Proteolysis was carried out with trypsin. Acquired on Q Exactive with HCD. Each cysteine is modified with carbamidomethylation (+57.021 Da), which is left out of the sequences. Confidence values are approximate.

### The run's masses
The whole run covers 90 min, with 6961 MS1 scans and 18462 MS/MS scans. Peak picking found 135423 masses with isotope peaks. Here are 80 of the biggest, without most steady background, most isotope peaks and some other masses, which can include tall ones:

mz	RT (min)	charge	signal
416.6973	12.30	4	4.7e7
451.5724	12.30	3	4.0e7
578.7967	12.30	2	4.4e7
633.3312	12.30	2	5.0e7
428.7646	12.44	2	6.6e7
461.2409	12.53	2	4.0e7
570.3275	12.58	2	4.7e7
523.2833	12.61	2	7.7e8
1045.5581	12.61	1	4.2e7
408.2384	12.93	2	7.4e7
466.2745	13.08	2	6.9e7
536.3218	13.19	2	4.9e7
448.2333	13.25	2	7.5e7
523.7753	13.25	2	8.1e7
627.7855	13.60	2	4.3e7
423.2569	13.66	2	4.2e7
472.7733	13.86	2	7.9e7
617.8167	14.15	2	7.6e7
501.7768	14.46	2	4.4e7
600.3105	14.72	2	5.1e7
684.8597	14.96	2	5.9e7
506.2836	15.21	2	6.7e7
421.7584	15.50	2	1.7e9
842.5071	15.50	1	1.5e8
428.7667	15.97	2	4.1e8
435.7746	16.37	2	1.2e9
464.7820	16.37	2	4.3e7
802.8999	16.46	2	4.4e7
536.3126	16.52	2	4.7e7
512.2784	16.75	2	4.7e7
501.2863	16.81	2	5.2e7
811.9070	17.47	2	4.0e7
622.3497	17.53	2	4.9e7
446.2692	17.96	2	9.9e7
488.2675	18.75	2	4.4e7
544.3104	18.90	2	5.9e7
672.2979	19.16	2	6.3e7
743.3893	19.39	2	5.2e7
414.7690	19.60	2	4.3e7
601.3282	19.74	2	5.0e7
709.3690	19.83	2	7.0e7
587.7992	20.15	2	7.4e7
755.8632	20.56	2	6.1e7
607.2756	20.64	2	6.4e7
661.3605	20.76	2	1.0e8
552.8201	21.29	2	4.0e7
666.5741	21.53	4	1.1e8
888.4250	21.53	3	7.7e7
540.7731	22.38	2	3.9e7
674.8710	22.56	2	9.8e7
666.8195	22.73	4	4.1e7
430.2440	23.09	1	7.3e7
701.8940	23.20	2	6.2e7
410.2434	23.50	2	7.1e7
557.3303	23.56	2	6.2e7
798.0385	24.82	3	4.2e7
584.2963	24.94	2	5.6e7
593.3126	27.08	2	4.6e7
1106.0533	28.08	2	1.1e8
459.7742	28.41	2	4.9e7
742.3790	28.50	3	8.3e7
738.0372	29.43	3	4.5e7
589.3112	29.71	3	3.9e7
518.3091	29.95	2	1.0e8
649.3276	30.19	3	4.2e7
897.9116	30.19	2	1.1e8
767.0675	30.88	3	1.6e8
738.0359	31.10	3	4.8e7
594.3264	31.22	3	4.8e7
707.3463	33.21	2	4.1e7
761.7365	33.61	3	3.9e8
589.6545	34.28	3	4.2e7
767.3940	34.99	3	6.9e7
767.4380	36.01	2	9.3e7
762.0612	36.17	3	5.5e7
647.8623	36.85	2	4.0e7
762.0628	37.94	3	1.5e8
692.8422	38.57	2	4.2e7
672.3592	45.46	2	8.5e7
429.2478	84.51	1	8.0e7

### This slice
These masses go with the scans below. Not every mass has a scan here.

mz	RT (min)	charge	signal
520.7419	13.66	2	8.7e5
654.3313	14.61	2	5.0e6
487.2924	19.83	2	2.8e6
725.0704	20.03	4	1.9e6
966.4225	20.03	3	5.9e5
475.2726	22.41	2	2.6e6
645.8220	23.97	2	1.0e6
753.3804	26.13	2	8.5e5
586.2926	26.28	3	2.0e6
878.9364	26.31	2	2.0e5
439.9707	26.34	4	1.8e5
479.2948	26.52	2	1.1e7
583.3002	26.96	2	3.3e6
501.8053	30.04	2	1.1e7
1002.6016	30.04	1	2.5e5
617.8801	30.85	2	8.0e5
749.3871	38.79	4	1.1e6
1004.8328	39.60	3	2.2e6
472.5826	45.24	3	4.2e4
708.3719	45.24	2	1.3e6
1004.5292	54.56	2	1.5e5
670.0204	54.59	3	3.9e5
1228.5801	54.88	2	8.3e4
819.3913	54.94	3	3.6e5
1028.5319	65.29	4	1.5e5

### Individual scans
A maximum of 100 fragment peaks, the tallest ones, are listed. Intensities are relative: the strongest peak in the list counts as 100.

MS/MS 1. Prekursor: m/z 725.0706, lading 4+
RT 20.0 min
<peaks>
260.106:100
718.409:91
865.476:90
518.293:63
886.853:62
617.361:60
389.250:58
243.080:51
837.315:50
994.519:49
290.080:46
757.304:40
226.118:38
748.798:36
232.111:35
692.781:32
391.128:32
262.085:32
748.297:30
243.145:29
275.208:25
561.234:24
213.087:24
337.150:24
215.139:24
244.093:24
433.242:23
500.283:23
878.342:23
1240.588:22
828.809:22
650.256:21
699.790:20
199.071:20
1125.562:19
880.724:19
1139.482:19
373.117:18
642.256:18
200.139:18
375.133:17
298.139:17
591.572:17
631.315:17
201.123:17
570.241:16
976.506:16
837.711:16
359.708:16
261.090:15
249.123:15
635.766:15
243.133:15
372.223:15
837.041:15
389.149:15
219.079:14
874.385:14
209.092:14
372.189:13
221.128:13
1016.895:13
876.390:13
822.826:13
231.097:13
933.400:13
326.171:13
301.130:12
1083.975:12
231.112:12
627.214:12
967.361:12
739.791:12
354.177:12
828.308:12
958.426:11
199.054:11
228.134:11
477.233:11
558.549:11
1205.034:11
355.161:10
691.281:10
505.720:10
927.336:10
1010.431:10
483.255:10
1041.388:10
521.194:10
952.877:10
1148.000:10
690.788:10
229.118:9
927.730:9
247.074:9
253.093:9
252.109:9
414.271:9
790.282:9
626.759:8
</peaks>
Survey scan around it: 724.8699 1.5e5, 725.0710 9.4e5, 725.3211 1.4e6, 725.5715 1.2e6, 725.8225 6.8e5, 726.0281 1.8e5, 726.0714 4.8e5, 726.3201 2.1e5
Peptide matches: {"VCETLENHYHDMQDMEFTVENKK": 0.99}
Identified fragments: y2 at 275.208; y3 at 389.250; y4 at 518.293; y5 at 617.361; y6 at 718.409; y6++ at 359.708; y7 at 865.476; y7++ at 433.242; y8 at 994.519; y9 at 1125.562; y10 at 1240.588; y14++ at 876.390; y18++ at 1148.000; y20+++ at 837.041; y22+++ at 933.400; b2 at 260.106; b3 at 389.149; b11++ at 699.790; b14++ at 886.853; b14+++ at 591.572; b16++ at 1016.895; y3-NH3 at 372.223; y4-H2O at 500.283; y8-H2O at 976.506; y18-NH3++ at 1139.482; b11-H2O++ at 690.788; b11-NH3++ at 691.281; b14-NH3++ at 878.342; a2 at 232.111; TV internal at 201.123; ET-H2O internal at 213.087; TL internal at 215.139; DM-CO internal at 219.079; FT-CO internal at 221.128; VE internal at 229.118; ET internal at 231.097; FT-H2O internal at 231.112; ME-H2O internal at 243.080; LE internal at 243.133; NK internal at 243.145; EN internal at 244.093; DM internal at 247.074; FT internal at 249.123; NH internal at 252.109; HD internal at 253.093; ME internal at 261.090; CE-CO internal at 262.085; CE internal at 290.080; HY internal at 301.130; ENK-H2O internal at 354.177; ENK internal at 372.189; CET-H2O internal at 373.117; DMQ internal at 375.133; CET internal at 391.128; EFTV internal at 477.233

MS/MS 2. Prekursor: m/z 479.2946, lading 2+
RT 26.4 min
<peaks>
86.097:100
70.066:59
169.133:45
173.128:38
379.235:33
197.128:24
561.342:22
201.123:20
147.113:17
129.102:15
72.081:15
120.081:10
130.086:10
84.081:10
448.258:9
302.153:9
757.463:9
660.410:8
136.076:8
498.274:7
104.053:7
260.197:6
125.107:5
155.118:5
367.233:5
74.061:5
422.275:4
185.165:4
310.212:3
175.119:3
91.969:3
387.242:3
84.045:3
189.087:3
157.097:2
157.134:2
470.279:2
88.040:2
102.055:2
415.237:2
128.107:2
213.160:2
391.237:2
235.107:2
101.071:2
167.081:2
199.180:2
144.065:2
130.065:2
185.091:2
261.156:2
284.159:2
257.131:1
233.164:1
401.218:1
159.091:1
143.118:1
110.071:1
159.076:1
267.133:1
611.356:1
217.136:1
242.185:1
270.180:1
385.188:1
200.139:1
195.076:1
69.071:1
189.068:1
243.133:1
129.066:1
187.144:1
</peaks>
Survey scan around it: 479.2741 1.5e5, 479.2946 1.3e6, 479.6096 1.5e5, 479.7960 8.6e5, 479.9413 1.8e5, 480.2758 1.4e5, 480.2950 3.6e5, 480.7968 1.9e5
Peptide matches: {"LSPVLGMIK": 0.99}
Identified fragments: y1 at 147.113; y2 at 260.197; y3 at 391.237; y4 at 448.258; y5 at 561.342; y6 at 660.410; y7 at 757.463; y7++ at 379.235; b2 at 201.123; y1-H2O at 129.102; y1-NH3 at 130.086; y2-H2O at 242.185; a2 at 173.128; a3 at 270.180; SP-CO internal at 157.097; SP-H2O internal at 167.081; PV-CO internal at 169.133; SP internal at 185.091; VL-CO internal at 185.165; GM internal at 189.068; PV internal at 197.128; VL internal at 213.160; SPV internal at 284.159; LGM internal at 302.153; PVL internal at 310.212; PVLG internal at 367.233; VLGM internal at 401.218; LGMI internal at 415.237; PVLGM internal at 498.274; PVLGMI internal at 611.356; Imm-P at 70.066; Imm-V at 72.081; Imm-K-NH3 at 84.081; Imm-L/I at 86.097; Imm-M at 104.053

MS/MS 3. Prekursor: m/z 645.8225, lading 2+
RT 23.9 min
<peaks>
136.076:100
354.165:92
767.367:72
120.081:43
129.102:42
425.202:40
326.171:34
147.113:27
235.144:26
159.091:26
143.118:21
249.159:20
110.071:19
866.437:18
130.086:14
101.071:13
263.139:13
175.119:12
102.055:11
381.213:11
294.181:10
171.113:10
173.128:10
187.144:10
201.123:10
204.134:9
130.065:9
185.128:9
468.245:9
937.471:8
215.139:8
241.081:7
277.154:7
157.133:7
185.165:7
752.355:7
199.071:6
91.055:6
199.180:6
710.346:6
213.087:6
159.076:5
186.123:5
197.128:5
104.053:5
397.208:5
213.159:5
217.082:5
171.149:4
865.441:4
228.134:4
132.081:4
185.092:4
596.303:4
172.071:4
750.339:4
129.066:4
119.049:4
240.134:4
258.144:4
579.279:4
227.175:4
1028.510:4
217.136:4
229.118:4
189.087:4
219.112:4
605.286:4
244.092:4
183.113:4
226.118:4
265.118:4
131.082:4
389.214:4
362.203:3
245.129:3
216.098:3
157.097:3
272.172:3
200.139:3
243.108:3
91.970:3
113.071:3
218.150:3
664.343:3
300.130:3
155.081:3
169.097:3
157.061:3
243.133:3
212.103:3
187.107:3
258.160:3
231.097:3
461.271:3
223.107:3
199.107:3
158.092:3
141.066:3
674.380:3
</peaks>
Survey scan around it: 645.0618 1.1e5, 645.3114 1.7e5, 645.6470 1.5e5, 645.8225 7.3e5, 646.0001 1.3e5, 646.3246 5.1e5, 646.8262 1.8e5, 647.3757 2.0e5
Peptide matches: {"(-17.03)-QEIAVGNQSSFK": 0.99}
Identified fragments: y1 at 147.113; y2 at 294.181; y3 at 381.213; y4 at 468.245; y5 at 596.303; y6 at 710.346; y7 at 767.367; y8 at 866.437; y9 at 937.471; b2 at 241.081; b3 at 354.165; b4 at 425.202; y1-H2O at 129.102; y1-NH3 at 130.086; y2-NH3 at 277.154; y5-NH3 at 579.279; y7-NH3 at 750.339; a2 at 213.087; a3 at 326.171; a4 at 397.208; AV-CO internal at 143.118; VG internal at 157.097; IA-CO internal at 157.133; AV internal at 171.113; GN internal at 172.071; IA internal at 185.128; EI-CO internal at 215.139; QS internal at 216.098; AVG internal at 228.134; NQ internal at 243.108; EI internal at 243.133; GNQ internal at 300.130; Imm-Q at 101.071; Imm-E at 102.055; Imm-F at 120.081

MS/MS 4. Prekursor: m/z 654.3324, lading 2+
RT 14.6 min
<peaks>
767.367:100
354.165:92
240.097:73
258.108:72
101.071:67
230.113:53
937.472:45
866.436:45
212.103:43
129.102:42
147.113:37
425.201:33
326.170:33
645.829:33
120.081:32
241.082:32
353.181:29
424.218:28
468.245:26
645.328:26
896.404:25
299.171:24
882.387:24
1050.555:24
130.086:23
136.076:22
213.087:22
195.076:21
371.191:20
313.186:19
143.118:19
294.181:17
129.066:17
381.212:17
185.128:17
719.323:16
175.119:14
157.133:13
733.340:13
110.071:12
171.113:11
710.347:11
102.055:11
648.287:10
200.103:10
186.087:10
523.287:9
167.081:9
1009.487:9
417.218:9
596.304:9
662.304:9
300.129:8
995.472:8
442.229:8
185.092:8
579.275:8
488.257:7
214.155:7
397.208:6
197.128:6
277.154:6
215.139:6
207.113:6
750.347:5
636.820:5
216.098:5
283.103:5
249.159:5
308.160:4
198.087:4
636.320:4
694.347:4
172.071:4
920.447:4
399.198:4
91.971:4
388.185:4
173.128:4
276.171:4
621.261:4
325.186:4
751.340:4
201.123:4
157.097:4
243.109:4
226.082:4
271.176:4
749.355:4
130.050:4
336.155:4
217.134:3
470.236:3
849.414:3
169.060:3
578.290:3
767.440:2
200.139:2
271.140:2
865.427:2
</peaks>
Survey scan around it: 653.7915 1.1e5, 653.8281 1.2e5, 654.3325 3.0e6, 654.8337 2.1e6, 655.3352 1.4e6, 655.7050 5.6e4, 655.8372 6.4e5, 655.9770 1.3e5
Against scan 3, this peptide measures about 17.02 Da heavier. Recurring here: that scan's y2, y3, y4, y5, y6, y7, y8 and y9. Shifted by that mass: that scan's b2 to 258.108, b3 to 371.191, b4 to 442.229.
Peptide matches: {"QEIAVGNQSSFK": 0.99}
Identified fragments: y1 at 147.113; y2 at 294.181; y3 at 381.212; y4 at 468.245; y5 at 596.304; y6 at 710.347; y7 at 767.367; y8 at 866.436; y9 at 937.472; y10 at 1050.555; b2 at 258.108; b3 at 371.191; b4 at 442.229; y1-H2O at 129.102; y1-NH3 at 130.086; y2-H2O at 276.171; y2-NH3 at 277.154; y5-H2O at 578.290; y5-NH3 at 579.275; y7-H2O at 749.355; y7-NH3 at 750.347; y8-NH3 at 849.414; y9-NH3 at 920.447; b2-H2O at 240.097; b2-NH3 at 241.082; b3-H2O at 353.181; b3-NH3 at 354.165; b4-H2O at 424.218; b4-NH3 at 425.201; b5-H2O at 523.287; b7-H2O at 694.347; a1 at 101.071; a2 at 230.113; precursor-H2O++ at 645.328; AV-CO internal at 143.118; VG internal at 157.097; IA-CO internal at 157.133; AV internal at 171.113; GN internal at 172.071; IA internal at 185.128; QS-H2O internal at 198.087; QS internal at 216.098; NQ internal at 243.109; VGN internal at 271.140; GNQ internal at 300.129; VGNQ internal at 399.198; Imm-E at 102.055; Imm-F at 120.081; precursor-H2O++ 13C at 645.829

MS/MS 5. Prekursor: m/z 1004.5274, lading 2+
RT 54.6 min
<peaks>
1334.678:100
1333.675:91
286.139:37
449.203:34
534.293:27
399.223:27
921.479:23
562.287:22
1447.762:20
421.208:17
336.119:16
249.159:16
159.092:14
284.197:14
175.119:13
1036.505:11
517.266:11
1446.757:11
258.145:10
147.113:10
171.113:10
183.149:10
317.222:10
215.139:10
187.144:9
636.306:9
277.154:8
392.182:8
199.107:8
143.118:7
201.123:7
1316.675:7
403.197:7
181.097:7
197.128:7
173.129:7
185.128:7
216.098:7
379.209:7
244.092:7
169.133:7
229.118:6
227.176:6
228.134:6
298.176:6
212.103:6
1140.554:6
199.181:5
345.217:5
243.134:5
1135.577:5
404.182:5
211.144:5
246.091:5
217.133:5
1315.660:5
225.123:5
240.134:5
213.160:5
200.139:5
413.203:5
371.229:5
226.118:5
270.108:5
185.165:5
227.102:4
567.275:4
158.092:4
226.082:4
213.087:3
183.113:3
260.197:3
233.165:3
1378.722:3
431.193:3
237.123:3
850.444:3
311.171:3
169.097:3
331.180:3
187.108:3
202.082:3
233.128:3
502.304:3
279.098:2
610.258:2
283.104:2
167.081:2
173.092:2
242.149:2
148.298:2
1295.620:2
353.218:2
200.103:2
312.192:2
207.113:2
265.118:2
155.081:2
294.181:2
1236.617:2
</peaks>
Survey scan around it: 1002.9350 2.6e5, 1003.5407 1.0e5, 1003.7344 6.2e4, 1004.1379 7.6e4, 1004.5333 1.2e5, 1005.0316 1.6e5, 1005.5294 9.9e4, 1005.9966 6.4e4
Peptide matches: {"IYDGIIPTVDATIAGEFGR": 0.99}
Identified fragments: y1 at 175.119; y3 at 379.209; y6 at 636.306; y8 at 850.444; y9 at 921.479; y10 at 1036.505; y11 at 1135.577; y12 at 1236.617; y13 at 1333.675; y14 at 1446.757; b2 at 277.154; b3 at 392.182; b4 at 449.203; b5 at 562.287; y1-NH3 at 158.092; y13-H2O at 1315.660; b4-H2O at 431.193; a2 at 249.159; a4 at 421.208; a5 at 534.293; IAG internal at 242.149; GII internal at 284.197; DGI internal at 286.139; IPT-H2O internal at 294.181; PTV internal at 298.176; IPT internal at 312.192; YDG internal at 336.119; DGII internal at 399.223; PTVD internal at 413.203; y13 13C at 1334.678

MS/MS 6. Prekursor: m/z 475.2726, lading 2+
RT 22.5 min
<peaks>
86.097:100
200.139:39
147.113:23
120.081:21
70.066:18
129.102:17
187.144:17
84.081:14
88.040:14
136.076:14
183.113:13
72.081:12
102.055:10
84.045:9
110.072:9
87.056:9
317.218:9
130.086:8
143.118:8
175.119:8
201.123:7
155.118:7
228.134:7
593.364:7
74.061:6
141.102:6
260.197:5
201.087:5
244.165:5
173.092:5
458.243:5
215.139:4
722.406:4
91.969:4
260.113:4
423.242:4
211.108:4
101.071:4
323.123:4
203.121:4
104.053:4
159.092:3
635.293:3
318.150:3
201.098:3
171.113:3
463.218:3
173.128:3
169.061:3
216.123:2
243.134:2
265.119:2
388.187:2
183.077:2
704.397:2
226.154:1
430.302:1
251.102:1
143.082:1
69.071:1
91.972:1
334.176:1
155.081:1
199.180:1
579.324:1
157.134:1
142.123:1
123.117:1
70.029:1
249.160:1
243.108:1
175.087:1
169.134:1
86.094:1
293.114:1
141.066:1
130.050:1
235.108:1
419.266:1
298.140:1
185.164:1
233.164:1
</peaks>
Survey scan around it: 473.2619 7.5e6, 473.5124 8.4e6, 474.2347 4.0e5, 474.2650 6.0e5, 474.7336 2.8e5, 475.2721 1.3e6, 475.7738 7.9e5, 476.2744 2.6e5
Peptide matches: {"NLEYLGIK": 0.95}
Identified fragments: y1 at 147.113; y2 at 260.197; y3 at 317.218; y4 at 430.302; y5 at 593.364; y6 at 722.406; b2 at 228.134; y1-H2O at 129.102; y1-NH3 at 130.086; y6-H2O at 704.397; b2-NH3 at 211.108; a1 at 87.056; a2 at 200.139; LG-CO internal at 143.118; LG internal at 171.113; LE-CO internal at 215.139; LE internal at 243.134; EY-CO internal at 265.119; EY internal at 293.114; YLG internal at 334.176; EYLG internal at 463.218; Imm-E-H2O at 84.045; Imm-K-NH3 at 84.081; Imm-L/I at 86.097; Imm-E at 102.055; Imm-Y at 136.076

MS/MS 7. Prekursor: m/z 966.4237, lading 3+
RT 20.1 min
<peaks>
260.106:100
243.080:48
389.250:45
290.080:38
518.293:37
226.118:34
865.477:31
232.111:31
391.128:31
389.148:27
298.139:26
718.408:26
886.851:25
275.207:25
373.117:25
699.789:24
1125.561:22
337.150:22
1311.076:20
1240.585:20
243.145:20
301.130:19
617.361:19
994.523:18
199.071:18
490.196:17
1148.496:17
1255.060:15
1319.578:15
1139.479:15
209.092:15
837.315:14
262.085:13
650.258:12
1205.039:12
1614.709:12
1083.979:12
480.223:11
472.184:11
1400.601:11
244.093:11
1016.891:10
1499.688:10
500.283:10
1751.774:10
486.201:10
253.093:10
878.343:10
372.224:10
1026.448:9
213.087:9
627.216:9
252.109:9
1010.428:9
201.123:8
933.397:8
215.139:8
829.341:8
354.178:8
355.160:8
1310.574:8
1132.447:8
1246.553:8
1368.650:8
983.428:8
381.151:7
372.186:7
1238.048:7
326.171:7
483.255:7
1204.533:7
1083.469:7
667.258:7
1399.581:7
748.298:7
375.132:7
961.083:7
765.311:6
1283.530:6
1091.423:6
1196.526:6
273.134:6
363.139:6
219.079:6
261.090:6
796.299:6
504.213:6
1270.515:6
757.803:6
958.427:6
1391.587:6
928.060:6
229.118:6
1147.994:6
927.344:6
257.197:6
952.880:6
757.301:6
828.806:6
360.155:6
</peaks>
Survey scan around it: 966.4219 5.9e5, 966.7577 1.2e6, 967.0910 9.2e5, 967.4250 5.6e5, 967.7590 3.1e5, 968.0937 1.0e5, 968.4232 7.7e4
Same neutral mass as scan 1, at another charge and at about the same time. Recurring here: that scan's y5, y6, y7, y8, y9, y10, y18++ and y22+++.
Peptide matches: {"VCETLENHYHDMQDMEFTVENKK": 0.99}
Identified fragments: y2 at 275.207; y3 at 389.250; y4 at 518.293; y5 at 617.361; y6 at 718.408; y7 at 865.477; y8 at 994.523; y9 at 1125.561; y10 at 1240.585; y11 at 1368.650; y12 at 1499.688; y13 at 1614.709; y14 at 1751.774; y16++ at 1026.448; y17++ at 1083.469; y18++ at 1147.994; y19++ at 1204.533; y20++ at 1255.060; y21++ at 1319.578; y22+++ at 933.397; b2 at 260.106; b3 at 389.148; b4 at 490.196; b8 at 983.428; b11++ at 699.789; b12++ at 765.311; b13++ at 829.341; b14++ at 886.851; b16++ at 1016.891; y2-H2O at 257.197; y3-NH3 at 372.224; y4-H2O at 500.283; y18-NH3++ at 1139.479; y20-NH3++ at 1246.553; y21-H2O++ at 1310.574; y21-NH3++ at 1311.076; b4-H2O at 472.184; b14-NH3++ at 878.343; b18-NH3++ at 1132.447; a2 at 232.111; TV internal at 201.123; TL internal at 215.139; VE internal at 229.118; ME-H2O internal at 243.080; NK internal at 243.145; EN internal at 244.093; NH internal at 252.109; HD internal at 253.093; ME internal at 261.090; CE-CO internal at 262.085; HY-CO internal at 273.134; CE internal at 290.080; HY internal at 301.130; ENK-H2O internal at 354.178; ENH-H2O internal at 363.139; ENK internal at 372.186; CET-H2O internal at 373.117; DMQ internal at 375.132; ENH internal at 381.151; CET internal at 391.128; CETL internal at 504.213; y17++ 13C at 1083.979; y19++ 13C at 1205.039

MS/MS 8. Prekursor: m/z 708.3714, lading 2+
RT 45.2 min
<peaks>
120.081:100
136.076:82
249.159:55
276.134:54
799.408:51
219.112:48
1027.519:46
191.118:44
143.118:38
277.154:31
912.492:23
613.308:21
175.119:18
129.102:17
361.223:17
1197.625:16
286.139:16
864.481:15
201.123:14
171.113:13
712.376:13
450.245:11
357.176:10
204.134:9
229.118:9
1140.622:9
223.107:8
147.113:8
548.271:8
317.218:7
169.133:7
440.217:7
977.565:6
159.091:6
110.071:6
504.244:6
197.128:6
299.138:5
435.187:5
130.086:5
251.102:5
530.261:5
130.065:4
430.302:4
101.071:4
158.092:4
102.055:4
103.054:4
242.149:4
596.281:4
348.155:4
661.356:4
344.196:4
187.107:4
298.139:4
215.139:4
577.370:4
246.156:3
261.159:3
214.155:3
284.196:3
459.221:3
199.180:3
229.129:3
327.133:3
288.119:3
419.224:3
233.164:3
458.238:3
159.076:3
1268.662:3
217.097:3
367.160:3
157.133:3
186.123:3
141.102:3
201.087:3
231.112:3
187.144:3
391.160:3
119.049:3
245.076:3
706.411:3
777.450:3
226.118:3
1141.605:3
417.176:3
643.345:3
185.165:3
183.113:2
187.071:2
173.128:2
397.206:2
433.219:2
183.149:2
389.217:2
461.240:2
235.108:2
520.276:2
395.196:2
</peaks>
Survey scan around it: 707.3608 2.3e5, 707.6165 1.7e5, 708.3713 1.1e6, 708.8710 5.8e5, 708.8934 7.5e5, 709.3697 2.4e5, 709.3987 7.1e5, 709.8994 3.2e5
Peptide matches: {"FAGIDISVYGFAR": 0.99}
Identified fragments: y1 at 175.119; y2 at 246.156; y4 at 450.245; y5 at 613.308; y6 at 712.376; y7 at 799.408; y8 at 912.492; y9 at 1027.519; y11 at 1197.625; y12 at 1268.662; b2 at 219.112; b3 at 276.134; b4 at 389.217; b5 at 504.244; y1-NH3 at 158.092; y2-NH3 at 229.129; y4-NH3 at 433.219; y5-NH3 at 596.281; a2 at 191.118; a4 at 361.223; GI-CO internal at 143.118; GI internal at 171.113; IS-CO internal at 173.128; IS-H2O internal at 183.113; SV internal at 187.107; IS internal at 201.123; ID internal at 229.118; AGI internal at 242.149; GID internal at 286.139; AGID internal at 357.176; Imm-F at 120.081; Imm-Y at 136.076
Likely also present: LYYISAEFLIGK, charge 2, m/z 708.89; its peaks: y1 at 147.113; y2 at 204.134; b2 at 277.154; y3 at 317.218; y4 at 430.302; b3 at 440.217; y5 at 577.370; y6 at 706.411; y7 at 777.450; y8 at 864.481; y9 at 977.565; y10 at 1140.622

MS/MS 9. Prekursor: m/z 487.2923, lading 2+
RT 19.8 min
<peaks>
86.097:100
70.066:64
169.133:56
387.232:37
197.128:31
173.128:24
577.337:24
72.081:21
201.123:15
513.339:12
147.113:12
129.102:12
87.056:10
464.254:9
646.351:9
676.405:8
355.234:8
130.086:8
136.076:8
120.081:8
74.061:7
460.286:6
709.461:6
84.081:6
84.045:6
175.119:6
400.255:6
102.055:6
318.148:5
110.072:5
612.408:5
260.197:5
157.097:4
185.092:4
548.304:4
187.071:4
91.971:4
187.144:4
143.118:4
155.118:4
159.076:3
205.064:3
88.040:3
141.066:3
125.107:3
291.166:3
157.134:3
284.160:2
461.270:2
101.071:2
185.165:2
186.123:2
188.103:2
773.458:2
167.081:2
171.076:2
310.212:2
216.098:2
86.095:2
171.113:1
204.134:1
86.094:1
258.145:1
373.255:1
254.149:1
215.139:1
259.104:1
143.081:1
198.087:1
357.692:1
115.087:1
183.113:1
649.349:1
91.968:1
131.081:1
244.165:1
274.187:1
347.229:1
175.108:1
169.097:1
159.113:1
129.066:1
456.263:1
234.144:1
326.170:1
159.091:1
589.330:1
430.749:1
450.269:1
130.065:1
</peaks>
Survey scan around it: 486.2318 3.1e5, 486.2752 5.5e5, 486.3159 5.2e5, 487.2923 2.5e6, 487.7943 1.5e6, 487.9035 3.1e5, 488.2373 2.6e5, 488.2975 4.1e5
Against scan 2, the neutral mass is about 16.00 Da heavier. The peaks in common include scan 2's b2, y1 and y2. Shifted by that mass, divided by the ion's charge: scan 2's y4 to 464.254, y5 to 577.337, y6 to 676.405, y7 to 773.458, y7++ to 387.232.
Peptide matches: {"LSPVLGM(+15.99)IK": 0.99}
Identified fragments: y1 at 147.113; y2 at 260.197; y4 at 464.254; y5 at 577.337; y6 at 676.405; y7 at 773.458; y7++ at 387.232; y8++ at 430.749; b2 at 201.123; y1-H2O at 129.102; y1-NH3 at 130.086; y4-CH4SO at 400.255; y5-CH4SO at 513.339; y6-CH4SO at 612.408; y7-CH4SO at 709.461; y7-CH4SO++ at 355.234; b2-H2O at 183.113; a2 at 173.128; LG-CO internal at 143.118; SP-CO internal at 157.097; SP-H2O internal at 167.081; PV-CO internal at 169.133; LG internal at 171.113; SP internal at 185.092; PV internal at 197.128; GM(+15.99) internal at 205.064; SPV internal at 284.160; PVL internal at 310.212; LGM(+15.99) internal at 318.148; Imm-P at 70.066; Imm-V at 72.081; Imm-K-NH3 at 84.081; Imm-L/I at 86.097

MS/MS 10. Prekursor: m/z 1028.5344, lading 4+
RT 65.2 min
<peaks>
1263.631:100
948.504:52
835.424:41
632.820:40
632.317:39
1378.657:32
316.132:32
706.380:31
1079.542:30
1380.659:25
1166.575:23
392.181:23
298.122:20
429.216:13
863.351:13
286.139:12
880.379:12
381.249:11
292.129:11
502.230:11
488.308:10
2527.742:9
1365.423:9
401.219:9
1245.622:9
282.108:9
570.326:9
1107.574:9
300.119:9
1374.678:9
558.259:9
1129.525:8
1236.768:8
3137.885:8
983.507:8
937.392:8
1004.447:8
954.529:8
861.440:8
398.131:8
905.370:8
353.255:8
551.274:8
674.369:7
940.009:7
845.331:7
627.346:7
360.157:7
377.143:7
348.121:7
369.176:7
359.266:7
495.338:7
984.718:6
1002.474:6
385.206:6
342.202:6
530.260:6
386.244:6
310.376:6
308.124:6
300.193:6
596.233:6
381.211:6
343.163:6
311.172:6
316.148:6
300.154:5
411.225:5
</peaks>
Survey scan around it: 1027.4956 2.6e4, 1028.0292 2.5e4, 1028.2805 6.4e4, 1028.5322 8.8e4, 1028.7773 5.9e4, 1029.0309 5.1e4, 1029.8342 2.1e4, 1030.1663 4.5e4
Peptide matches: {"GYSSNSGNIGPLLIVDGLKVDNIQYLDPSMIESMEVLK as its M+2 isotope": 0.85}
Identified fragments: y3 at 359.266; y4 at 488.308; y6 at 706.380; y7 at 835.424; y8 at 948.504; y9 at 1079.542; y10 at 1166.575; y11 at 1263.631; y11++ at 632.317; y12 at 1378.657; b3 at 308.124; b6 at 596.233; b9 at 880.379; b10 at 937.392; b22++ at 1107.574; y11-H2O at 1245.622; b4-H2O at 377.143; b9-NH3 at 863.351; b12-H2O at 1129.525; DPS-H2O internal at 282.108; DGL internal at 286.139; QY internal at 292.129; PSM-H2O internal at 298.122; DPS internal at 300.119; PSM internal at 316.132; EVL internal at 342.202; DNI internal at 343.163; ESM internal at 348.121; MEV internal at 360.157; IGPL internal at 381.249; IVDG internal at 385.206; YLD internal at 392.181; PSMI internal at 429.216; PSMIE internal at 558.259; y11++ 13C at 632.820

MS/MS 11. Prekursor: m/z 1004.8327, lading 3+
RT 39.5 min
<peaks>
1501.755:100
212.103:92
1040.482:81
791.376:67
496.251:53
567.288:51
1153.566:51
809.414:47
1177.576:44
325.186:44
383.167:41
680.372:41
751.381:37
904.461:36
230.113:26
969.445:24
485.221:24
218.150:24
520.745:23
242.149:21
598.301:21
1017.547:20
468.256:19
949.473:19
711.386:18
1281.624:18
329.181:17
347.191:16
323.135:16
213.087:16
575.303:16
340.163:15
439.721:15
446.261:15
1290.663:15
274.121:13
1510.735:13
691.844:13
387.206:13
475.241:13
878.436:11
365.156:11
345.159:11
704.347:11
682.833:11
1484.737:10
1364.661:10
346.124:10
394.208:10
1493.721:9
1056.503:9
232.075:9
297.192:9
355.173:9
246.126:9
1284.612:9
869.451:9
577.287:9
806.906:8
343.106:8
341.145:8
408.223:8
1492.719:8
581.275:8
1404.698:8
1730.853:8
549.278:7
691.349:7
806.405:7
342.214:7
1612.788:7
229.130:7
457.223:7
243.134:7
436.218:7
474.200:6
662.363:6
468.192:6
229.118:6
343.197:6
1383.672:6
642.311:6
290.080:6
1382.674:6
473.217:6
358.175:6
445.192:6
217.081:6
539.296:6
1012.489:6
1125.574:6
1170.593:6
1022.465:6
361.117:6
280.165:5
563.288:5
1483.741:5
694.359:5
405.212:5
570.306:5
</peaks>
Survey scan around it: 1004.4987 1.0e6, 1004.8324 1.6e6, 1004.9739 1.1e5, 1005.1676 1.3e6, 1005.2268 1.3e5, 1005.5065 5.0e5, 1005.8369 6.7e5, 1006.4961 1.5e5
Peptide matches: {"SASHIALECALQTQPNICLISEEVEAK as its M+1 isotope": 0.99}
Identified fragments: y2 at 218.150; y3 at 347.191; y4 at 446.261; y5 at 575.303; y6 at 704.347; y7 at 791.376; y8 at 904.461; y9 at 1017.547; y10 at 1177.576; y11 at 1290.663; y12 at 1404.698; y13 at 1501.755; y13++ at 751.381; y15 at 1730.853; b4 at 383.167; b5 at 496.251; b6 at 567.288; b7 at 680.372; b8 at 809.414; b8++ at 405.212; b9 at 969.445; b9++ at 485.221; b10 at 1040.482; b10++ at 520.745; b11 at 1153.566; b11++ at 577.287; b12 at 1281.624; b13 at 1382.674; b13++ at 691.844; b14 at 1510.735; y3-H2O at 329.181; y13-H2O at 1483.741; y13-NH3 at 1484.737; y14-NH3 at 1612.788; y14-H2O++ at 806.405; b4-H2O at 365.156; b6-H2O at 549.278; b7-H2O at 662.363; b10-H2O at 1022.465; b13-H2O at 1364.661; b13-H2O++ at 682.833; b14-H2O at 1492.719; a4 at 355.173; a5 at 468.256; a6 at 539.296; a10 at 1012.489; a11 at 1125.574; PN internal at 212.103; SE internal at 217.081; EV internal at 229.118; QT internal at 230.113; CA internal at 232.075; LQ internal at 242.149; LE internal at 243.134; IC-CO internal at 246.126; IC internal at 274.121; EC internal at 290.080; PNI internal at 325.186; QPN internal at 340.163; ECA-H2O internal at 343.106; LQT internal at 343.197; CAL internal at 345.159; SEE internal at 346.124; ECA internal at 361.117; ICL internal at 387.206; SEEV internal at 445.192; CALQ internal at 473.217; ALEC internal at 474.200; PNICL internal at 598.301; PNICLI internal at 711.386; y14-H2O++ 13C at 806.906; b13 13C at 1383.672; b14-H2O 13C at 1493.721

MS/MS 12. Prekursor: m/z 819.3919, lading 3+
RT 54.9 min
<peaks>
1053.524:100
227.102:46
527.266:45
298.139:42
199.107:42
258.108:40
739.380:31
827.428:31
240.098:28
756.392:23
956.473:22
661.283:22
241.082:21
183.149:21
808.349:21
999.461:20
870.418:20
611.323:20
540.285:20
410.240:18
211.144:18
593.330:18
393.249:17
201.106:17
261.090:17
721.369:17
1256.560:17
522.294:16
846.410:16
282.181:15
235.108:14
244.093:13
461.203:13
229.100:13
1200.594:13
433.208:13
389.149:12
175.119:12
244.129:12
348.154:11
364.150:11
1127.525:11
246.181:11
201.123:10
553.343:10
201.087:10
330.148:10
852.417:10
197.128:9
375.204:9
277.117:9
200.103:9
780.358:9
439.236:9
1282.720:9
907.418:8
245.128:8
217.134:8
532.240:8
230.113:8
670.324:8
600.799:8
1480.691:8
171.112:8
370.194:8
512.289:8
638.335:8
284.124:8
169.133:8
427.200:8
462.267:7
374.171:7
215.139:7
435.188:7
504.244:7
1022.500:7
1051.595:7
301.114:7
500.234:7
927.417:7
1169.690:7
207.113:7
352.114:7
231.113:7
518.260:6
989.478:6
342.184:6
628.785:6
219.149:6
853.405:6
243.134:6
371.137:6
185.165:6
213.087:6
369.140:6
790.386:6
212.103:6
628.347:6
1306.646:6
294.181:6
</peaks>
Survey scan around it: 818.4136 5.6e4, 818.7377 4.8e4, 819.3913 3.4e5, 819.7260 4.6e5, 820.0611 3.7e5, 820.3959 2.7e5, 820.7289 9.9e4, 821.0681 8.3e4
Peptide matches: {"TPMPIAQMEQEFPDAYAEFIK": 0.98}
Identified fragments: y8 at 956.473; y9 at 1053.524; y9++ at 527.266; y10 at 1200.594; y10++ at 600.799; b2 at 199.107; b3 at 330.148; b4 at 427.200; b5 at 540.285; b6 at 611.323; b7 at 739.380; b8 at 870.418; b9 at 999.461; b10 at 1127.525; b11 at 1256.560; y9-H2O++ at 518.260; b7-H2O at 721.369; b8-H2O at 852.417; a2 at 171.112; a5 at 512.289; PIA internal at 282.181; PDA internal at 284.124; MPI internal at 342.184; AEF internal at 348.154; YAE internal at 364.150; QME-H2O internal at 371.137; EFP internal at 374.171; QME internal at 389.149; PIAQ internal at 410.240; AYAE internal at 435.188; PMPI internal at 439.236; PMPIAQ internal at 638.335; PIAQME internal at 670.324

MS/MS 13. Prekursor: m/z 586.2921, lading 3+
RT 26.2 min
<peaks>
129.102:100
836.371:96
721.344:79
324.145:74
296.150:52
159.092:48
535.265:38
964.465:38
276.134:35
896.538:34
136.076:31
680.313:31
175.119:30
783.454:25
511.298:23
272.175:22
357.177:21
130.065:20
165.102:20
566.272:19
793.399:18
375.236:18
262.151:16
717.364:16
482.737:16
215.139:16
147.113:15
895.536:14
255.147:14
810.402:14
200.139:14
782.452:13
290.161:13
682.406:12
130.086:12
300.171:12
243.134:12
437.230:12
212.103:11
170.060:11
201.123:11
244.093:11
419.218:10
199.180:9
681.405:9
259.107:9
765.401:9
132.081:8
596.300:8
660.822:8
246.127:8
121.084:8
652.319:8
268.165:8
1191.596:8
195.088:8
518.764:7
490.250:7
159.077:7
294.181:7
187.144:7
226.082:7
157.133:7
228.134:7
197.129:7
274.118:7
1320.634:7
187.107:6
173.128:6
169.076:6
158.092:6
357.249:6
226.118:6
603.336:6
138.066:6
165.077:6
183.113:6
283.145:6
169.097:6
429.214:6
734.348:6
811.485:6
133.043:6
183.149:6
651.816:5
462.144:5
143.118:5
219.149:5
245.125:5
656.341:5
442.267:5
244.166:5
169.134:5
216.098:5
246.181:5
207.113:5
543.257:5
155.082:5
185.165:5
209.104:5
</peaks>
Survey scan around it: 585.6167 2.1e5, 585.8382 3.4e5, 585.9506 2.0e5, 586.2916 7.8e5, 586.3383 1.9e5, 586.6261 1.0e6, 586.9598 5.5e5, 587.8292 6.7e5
Peptide matches: {"HWLENIKDWCISR": 0.99}
Identified fragments: y1 at 175.119; y2 at 262.151; y3 at 375.236; y4 at 535.265; y5 at 721.344; y6 at 836.371; y7 at 964.465; y7++ at 482.737; y9 at 1191.596; y9++ at 596.300; y10 at 1320.634; y10++ at 660.822; y11++ at 717.364; y12++ at 810.402; b2 at 324.145; b3 at 437.230; b4 at 566.272; b5 at 680.313; b6 at 793.399; b8++ at 518.764; y1-NH3 at 158.092; y2-NH3 at 245.125; y10-H2O++ at 651.816; b3-H2O at 419.218; a2 at 296.150; a5 at 652.319; a6 at 765.401; IS-CO internal at 173.128; IS-H2O internal at 183.113; NI-CO internal at 200.139; IS internal at 201.123; LE-CO internal at 215.139; EN-CO internal at 216.098; EN-H2O internal at 226.082; NI internal at 228.134; LE internal at 243.134; EN internal at 244.093; WL-CO internal at 272.175; WL internal at 300.171; LEN internal at 357.177; WLE internal at 429.214; DWC internal at 462.144; WLEN internal at 543.257; Imm-C(cam) at 133.043; Imm-W at 159.092

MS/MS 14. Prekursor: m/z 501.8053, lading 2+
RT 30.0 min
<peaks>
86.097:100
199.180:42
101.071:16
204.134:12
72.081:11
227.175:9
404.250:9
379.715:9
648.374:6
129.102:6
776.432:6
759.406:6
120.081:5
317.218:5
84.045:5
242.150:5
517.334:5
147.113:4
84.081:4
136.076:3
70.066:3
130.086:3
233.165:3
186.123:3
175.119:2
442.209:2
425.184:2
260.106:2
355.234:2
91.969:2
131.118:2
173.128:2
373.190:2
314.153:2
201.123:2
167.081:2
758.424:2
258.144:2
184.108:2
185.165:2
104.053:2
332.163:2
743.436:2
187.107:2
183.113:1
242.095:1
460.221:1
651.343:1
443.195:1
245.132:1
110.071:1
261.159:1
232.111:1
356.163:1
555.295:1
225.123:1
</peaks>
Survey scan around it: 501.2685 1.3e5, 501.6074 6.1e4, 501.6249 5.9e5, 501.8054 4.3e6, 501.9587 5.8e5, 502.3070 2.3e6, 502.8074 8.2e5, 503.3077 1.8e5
Peptide matches: {"LLQMLSLGK": 0.99}
Identified fragments: y1 at 147.113; y2 at 204.134; y3 at 317.218; y4 at 404.250; y5 at 517.334; y6 at 648.374; y7 at 776.432; b2 at 227.175; b3 at 355.234; y1-H2O at 129.102; y1-NH3 at 130.086; y2-H2O at 186.123; y2-NH3 at 187.107; y7-H2O at 758.424; y7-NH3 at 759.406; y7-H2O++ at 379.715; a2 at 199.180; LS-CO internal at 173.128; LS-H2O internal at 183.113; LS internal at 201.123; QM-CO internal at 232.111; LQ internal at 242.150; ML internal at 245.132; SLG internal at 258.144; QM internal at 260.106; MLS-H2O internal at 314.153; MLS internal at 332.163; LQM internal at 373.190; QMLS internal at 460.221; Imm-Q-NH3 at 84.045; Imm-K-NH3 at 84.081; Imm-L/I at 86.097; Imm-Q at 101.071; Imm-M at 104.053

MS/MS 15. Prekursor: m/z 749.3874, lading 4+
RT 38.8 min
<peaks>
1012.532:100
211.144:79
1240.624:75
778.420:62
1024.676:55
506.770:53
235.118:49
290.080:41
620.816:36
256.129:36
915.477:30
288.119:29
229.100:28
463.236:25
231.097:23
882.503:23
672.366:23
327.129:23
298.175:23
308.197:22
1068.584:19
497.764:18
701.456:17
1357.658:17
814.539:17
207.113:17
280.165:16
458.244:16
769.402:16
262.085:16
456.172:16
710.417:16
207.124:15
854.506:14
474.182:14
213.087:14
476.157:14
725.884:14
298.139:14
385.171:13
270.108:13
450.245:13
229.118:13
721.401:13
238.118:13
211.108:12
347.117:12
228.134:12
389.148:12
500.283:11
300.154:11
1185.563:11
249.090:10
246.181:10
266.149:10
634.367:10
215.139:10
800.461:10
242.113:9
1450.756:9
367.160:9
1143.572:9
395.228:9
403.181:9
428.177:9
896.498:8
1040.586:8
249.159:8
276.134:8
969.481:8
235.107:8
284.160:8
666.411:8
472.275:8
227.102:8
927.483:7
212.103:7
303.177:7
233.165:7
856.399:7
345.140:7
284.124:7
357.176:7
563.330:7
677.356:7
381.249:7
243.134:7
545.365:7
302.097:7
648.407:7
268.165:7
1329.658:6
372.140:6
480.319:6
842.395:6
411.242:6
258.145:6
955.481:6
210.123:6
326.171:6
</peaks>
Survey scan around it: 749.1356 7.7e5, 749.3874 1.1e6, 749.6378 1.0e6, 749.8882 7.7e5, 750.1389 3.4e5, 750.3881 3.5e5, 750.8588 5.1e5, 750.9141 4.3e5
Peptide matches: {"ATTEIRPIWCEVSPLPMPHGSAIFQR as its M+1 isotope": 0.99}
Identified fragments: y2 at 303.177; y3 at 450.245; y4 at 563.330; y5 at 634.367; y6 at 721.401; y7 at 778.420; y8 at 915.477; y8++ at 458.244; y9 at 1012.532; y9++ at 506.770; y10 at 1143.572; y11 at 1240.624; y11++ at 620.816; y12++ at 677.356; y13 at 1450.756; y13++ at 725.884; y14++ at 769.402; b4 at 403.181; b6 at 672.366; b8 at 882.503; b9 at 1068.584; b11 at 1357.658; y9-H2O++ at 497.764; b3-H2O at 256.129; b4-H2O at 385.171; a8 at 854.506; a9 at 1040.586; a11 at 1329.658; VSP-H2O internal at 266.149; SPL-H2O internal at 280.165; VSP internal at 284.160; SPL internal at 298.175; PLP internal at 308.197; CEV internal at 389.148; SPLP internal at 395.228; WCE internal at 476.157; TEIR internal at 500.283

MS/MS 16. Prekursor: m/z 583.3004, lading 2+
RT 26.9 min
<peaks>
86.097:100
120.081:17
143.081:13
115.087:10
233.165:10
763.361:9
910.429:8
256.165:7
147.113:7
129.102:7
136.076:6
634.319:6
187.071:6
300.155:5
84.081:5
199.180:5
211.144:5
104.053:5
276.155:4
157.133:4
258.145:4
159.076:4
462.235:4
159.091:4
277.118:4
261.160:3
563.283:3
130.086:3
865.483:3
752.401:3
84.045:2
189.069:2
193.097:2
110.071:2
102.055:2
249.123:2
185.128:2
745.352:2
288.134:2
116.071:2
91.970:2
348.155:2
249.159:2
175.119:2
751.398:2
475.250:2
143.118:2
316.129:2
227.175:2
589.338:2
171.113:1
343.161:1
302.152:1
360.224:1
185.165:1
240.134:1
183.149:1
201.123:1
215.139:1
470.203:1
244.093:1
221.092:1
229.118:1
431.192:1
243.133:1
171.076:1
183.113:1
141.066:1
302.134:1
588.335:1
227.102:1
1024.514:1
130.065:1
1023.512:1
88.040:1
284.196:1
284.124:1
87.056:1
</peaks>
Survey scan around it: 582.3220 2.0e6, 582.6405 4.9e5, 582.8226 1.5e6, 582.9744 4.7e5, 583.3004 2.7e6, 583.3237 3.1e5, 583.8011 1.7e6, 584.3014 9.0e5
Peptide matches: {"AALFEATWEK": 0.99}
Identified fragments: y1 at 147.113; y2 at 276.155; y3 at 462.235; y4 at 563.283; y5 at 634.319; y6 at 763.361; y7 at 910.429; y8 at 1023.512; b2 at 143.081; b3 at 256.165; y1-H2O at 129.102; y1-NH3 at 130.086; y2-H2O at 258.145; y6-H2O at 745.352; a2 at 115.087; AL-CO internal at 157.133; AL internal at 185.128; LF-CO internal at 233.165; FE-CO internal at 249.123; LF internal at 261.160; FE internal at 277.118; EAT-H2O internal at 284.124; TW internal at 288.134; EAT internal at 302.134; WE internal at 316.129; FEA internal at 348.155; Imm-E-H2O at 84.045; Imm-K-NH3 at 84.081; Imm-L/I at 86.097; Imm-E at 102.055; Imm-F at 120.081; Imm-W at 159.091; y8 13C at 1024.514

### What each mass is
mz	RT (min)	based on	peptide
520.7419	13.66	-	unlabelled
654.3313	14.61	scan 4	QEIAVGNQSSFK
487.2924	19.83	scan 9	LSPVLGM(+15.99)IK
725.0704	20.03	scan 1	VCETLENHYHDMQDMEFTVENKK
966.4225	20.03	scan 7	VCETLENHYHDMQDMEFTVENKK
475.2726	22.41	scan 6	NLEYLGIK
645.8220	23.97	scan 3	(-17.03)-QEIAVGNQSSFK
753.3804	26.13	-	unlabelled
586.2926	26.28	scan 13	HWLENIKDWCISR
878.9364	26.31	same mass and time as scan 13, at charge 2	HWLENIKDWCISR
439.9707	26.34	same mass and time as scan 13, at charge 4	HWLENIKDWCISR
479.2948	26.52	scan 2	LSPVLGMIK
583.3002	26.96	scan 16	AALFEATWEK
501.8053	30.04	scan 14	LLQMLSLGK
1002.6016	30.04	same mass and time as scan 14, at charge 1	LLQMLSLGK
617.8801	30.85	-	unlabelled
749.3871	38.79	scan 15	ATTEIRPIWCEVSPLPMPHGSAIFQR as its M+1 isotope
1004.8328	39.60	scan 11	SASHIALECALQTQPNICLISEEVEAK as its M+1 isotope
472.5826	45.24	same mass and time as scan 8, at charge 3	FAGIDISVYGFAR
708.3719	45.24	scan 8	FAGIDISVYGFAR
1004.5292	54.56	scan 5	IYDGIIPTVDATIAGEFGR
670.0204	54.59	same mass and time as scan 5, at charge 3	IYDGIIPTVDATIAGEFGR
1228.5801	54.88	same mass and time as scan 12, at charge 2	TPMPIAQMEQEFPDAYAEFIK
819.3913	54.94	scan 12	TPMPIAQMEQEFPDAYAEFIK
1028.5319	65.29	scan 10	GYSSNSGNIGPLLIVDGLKVDNIQYLDPSMIESMEVLK as its M+2 isotope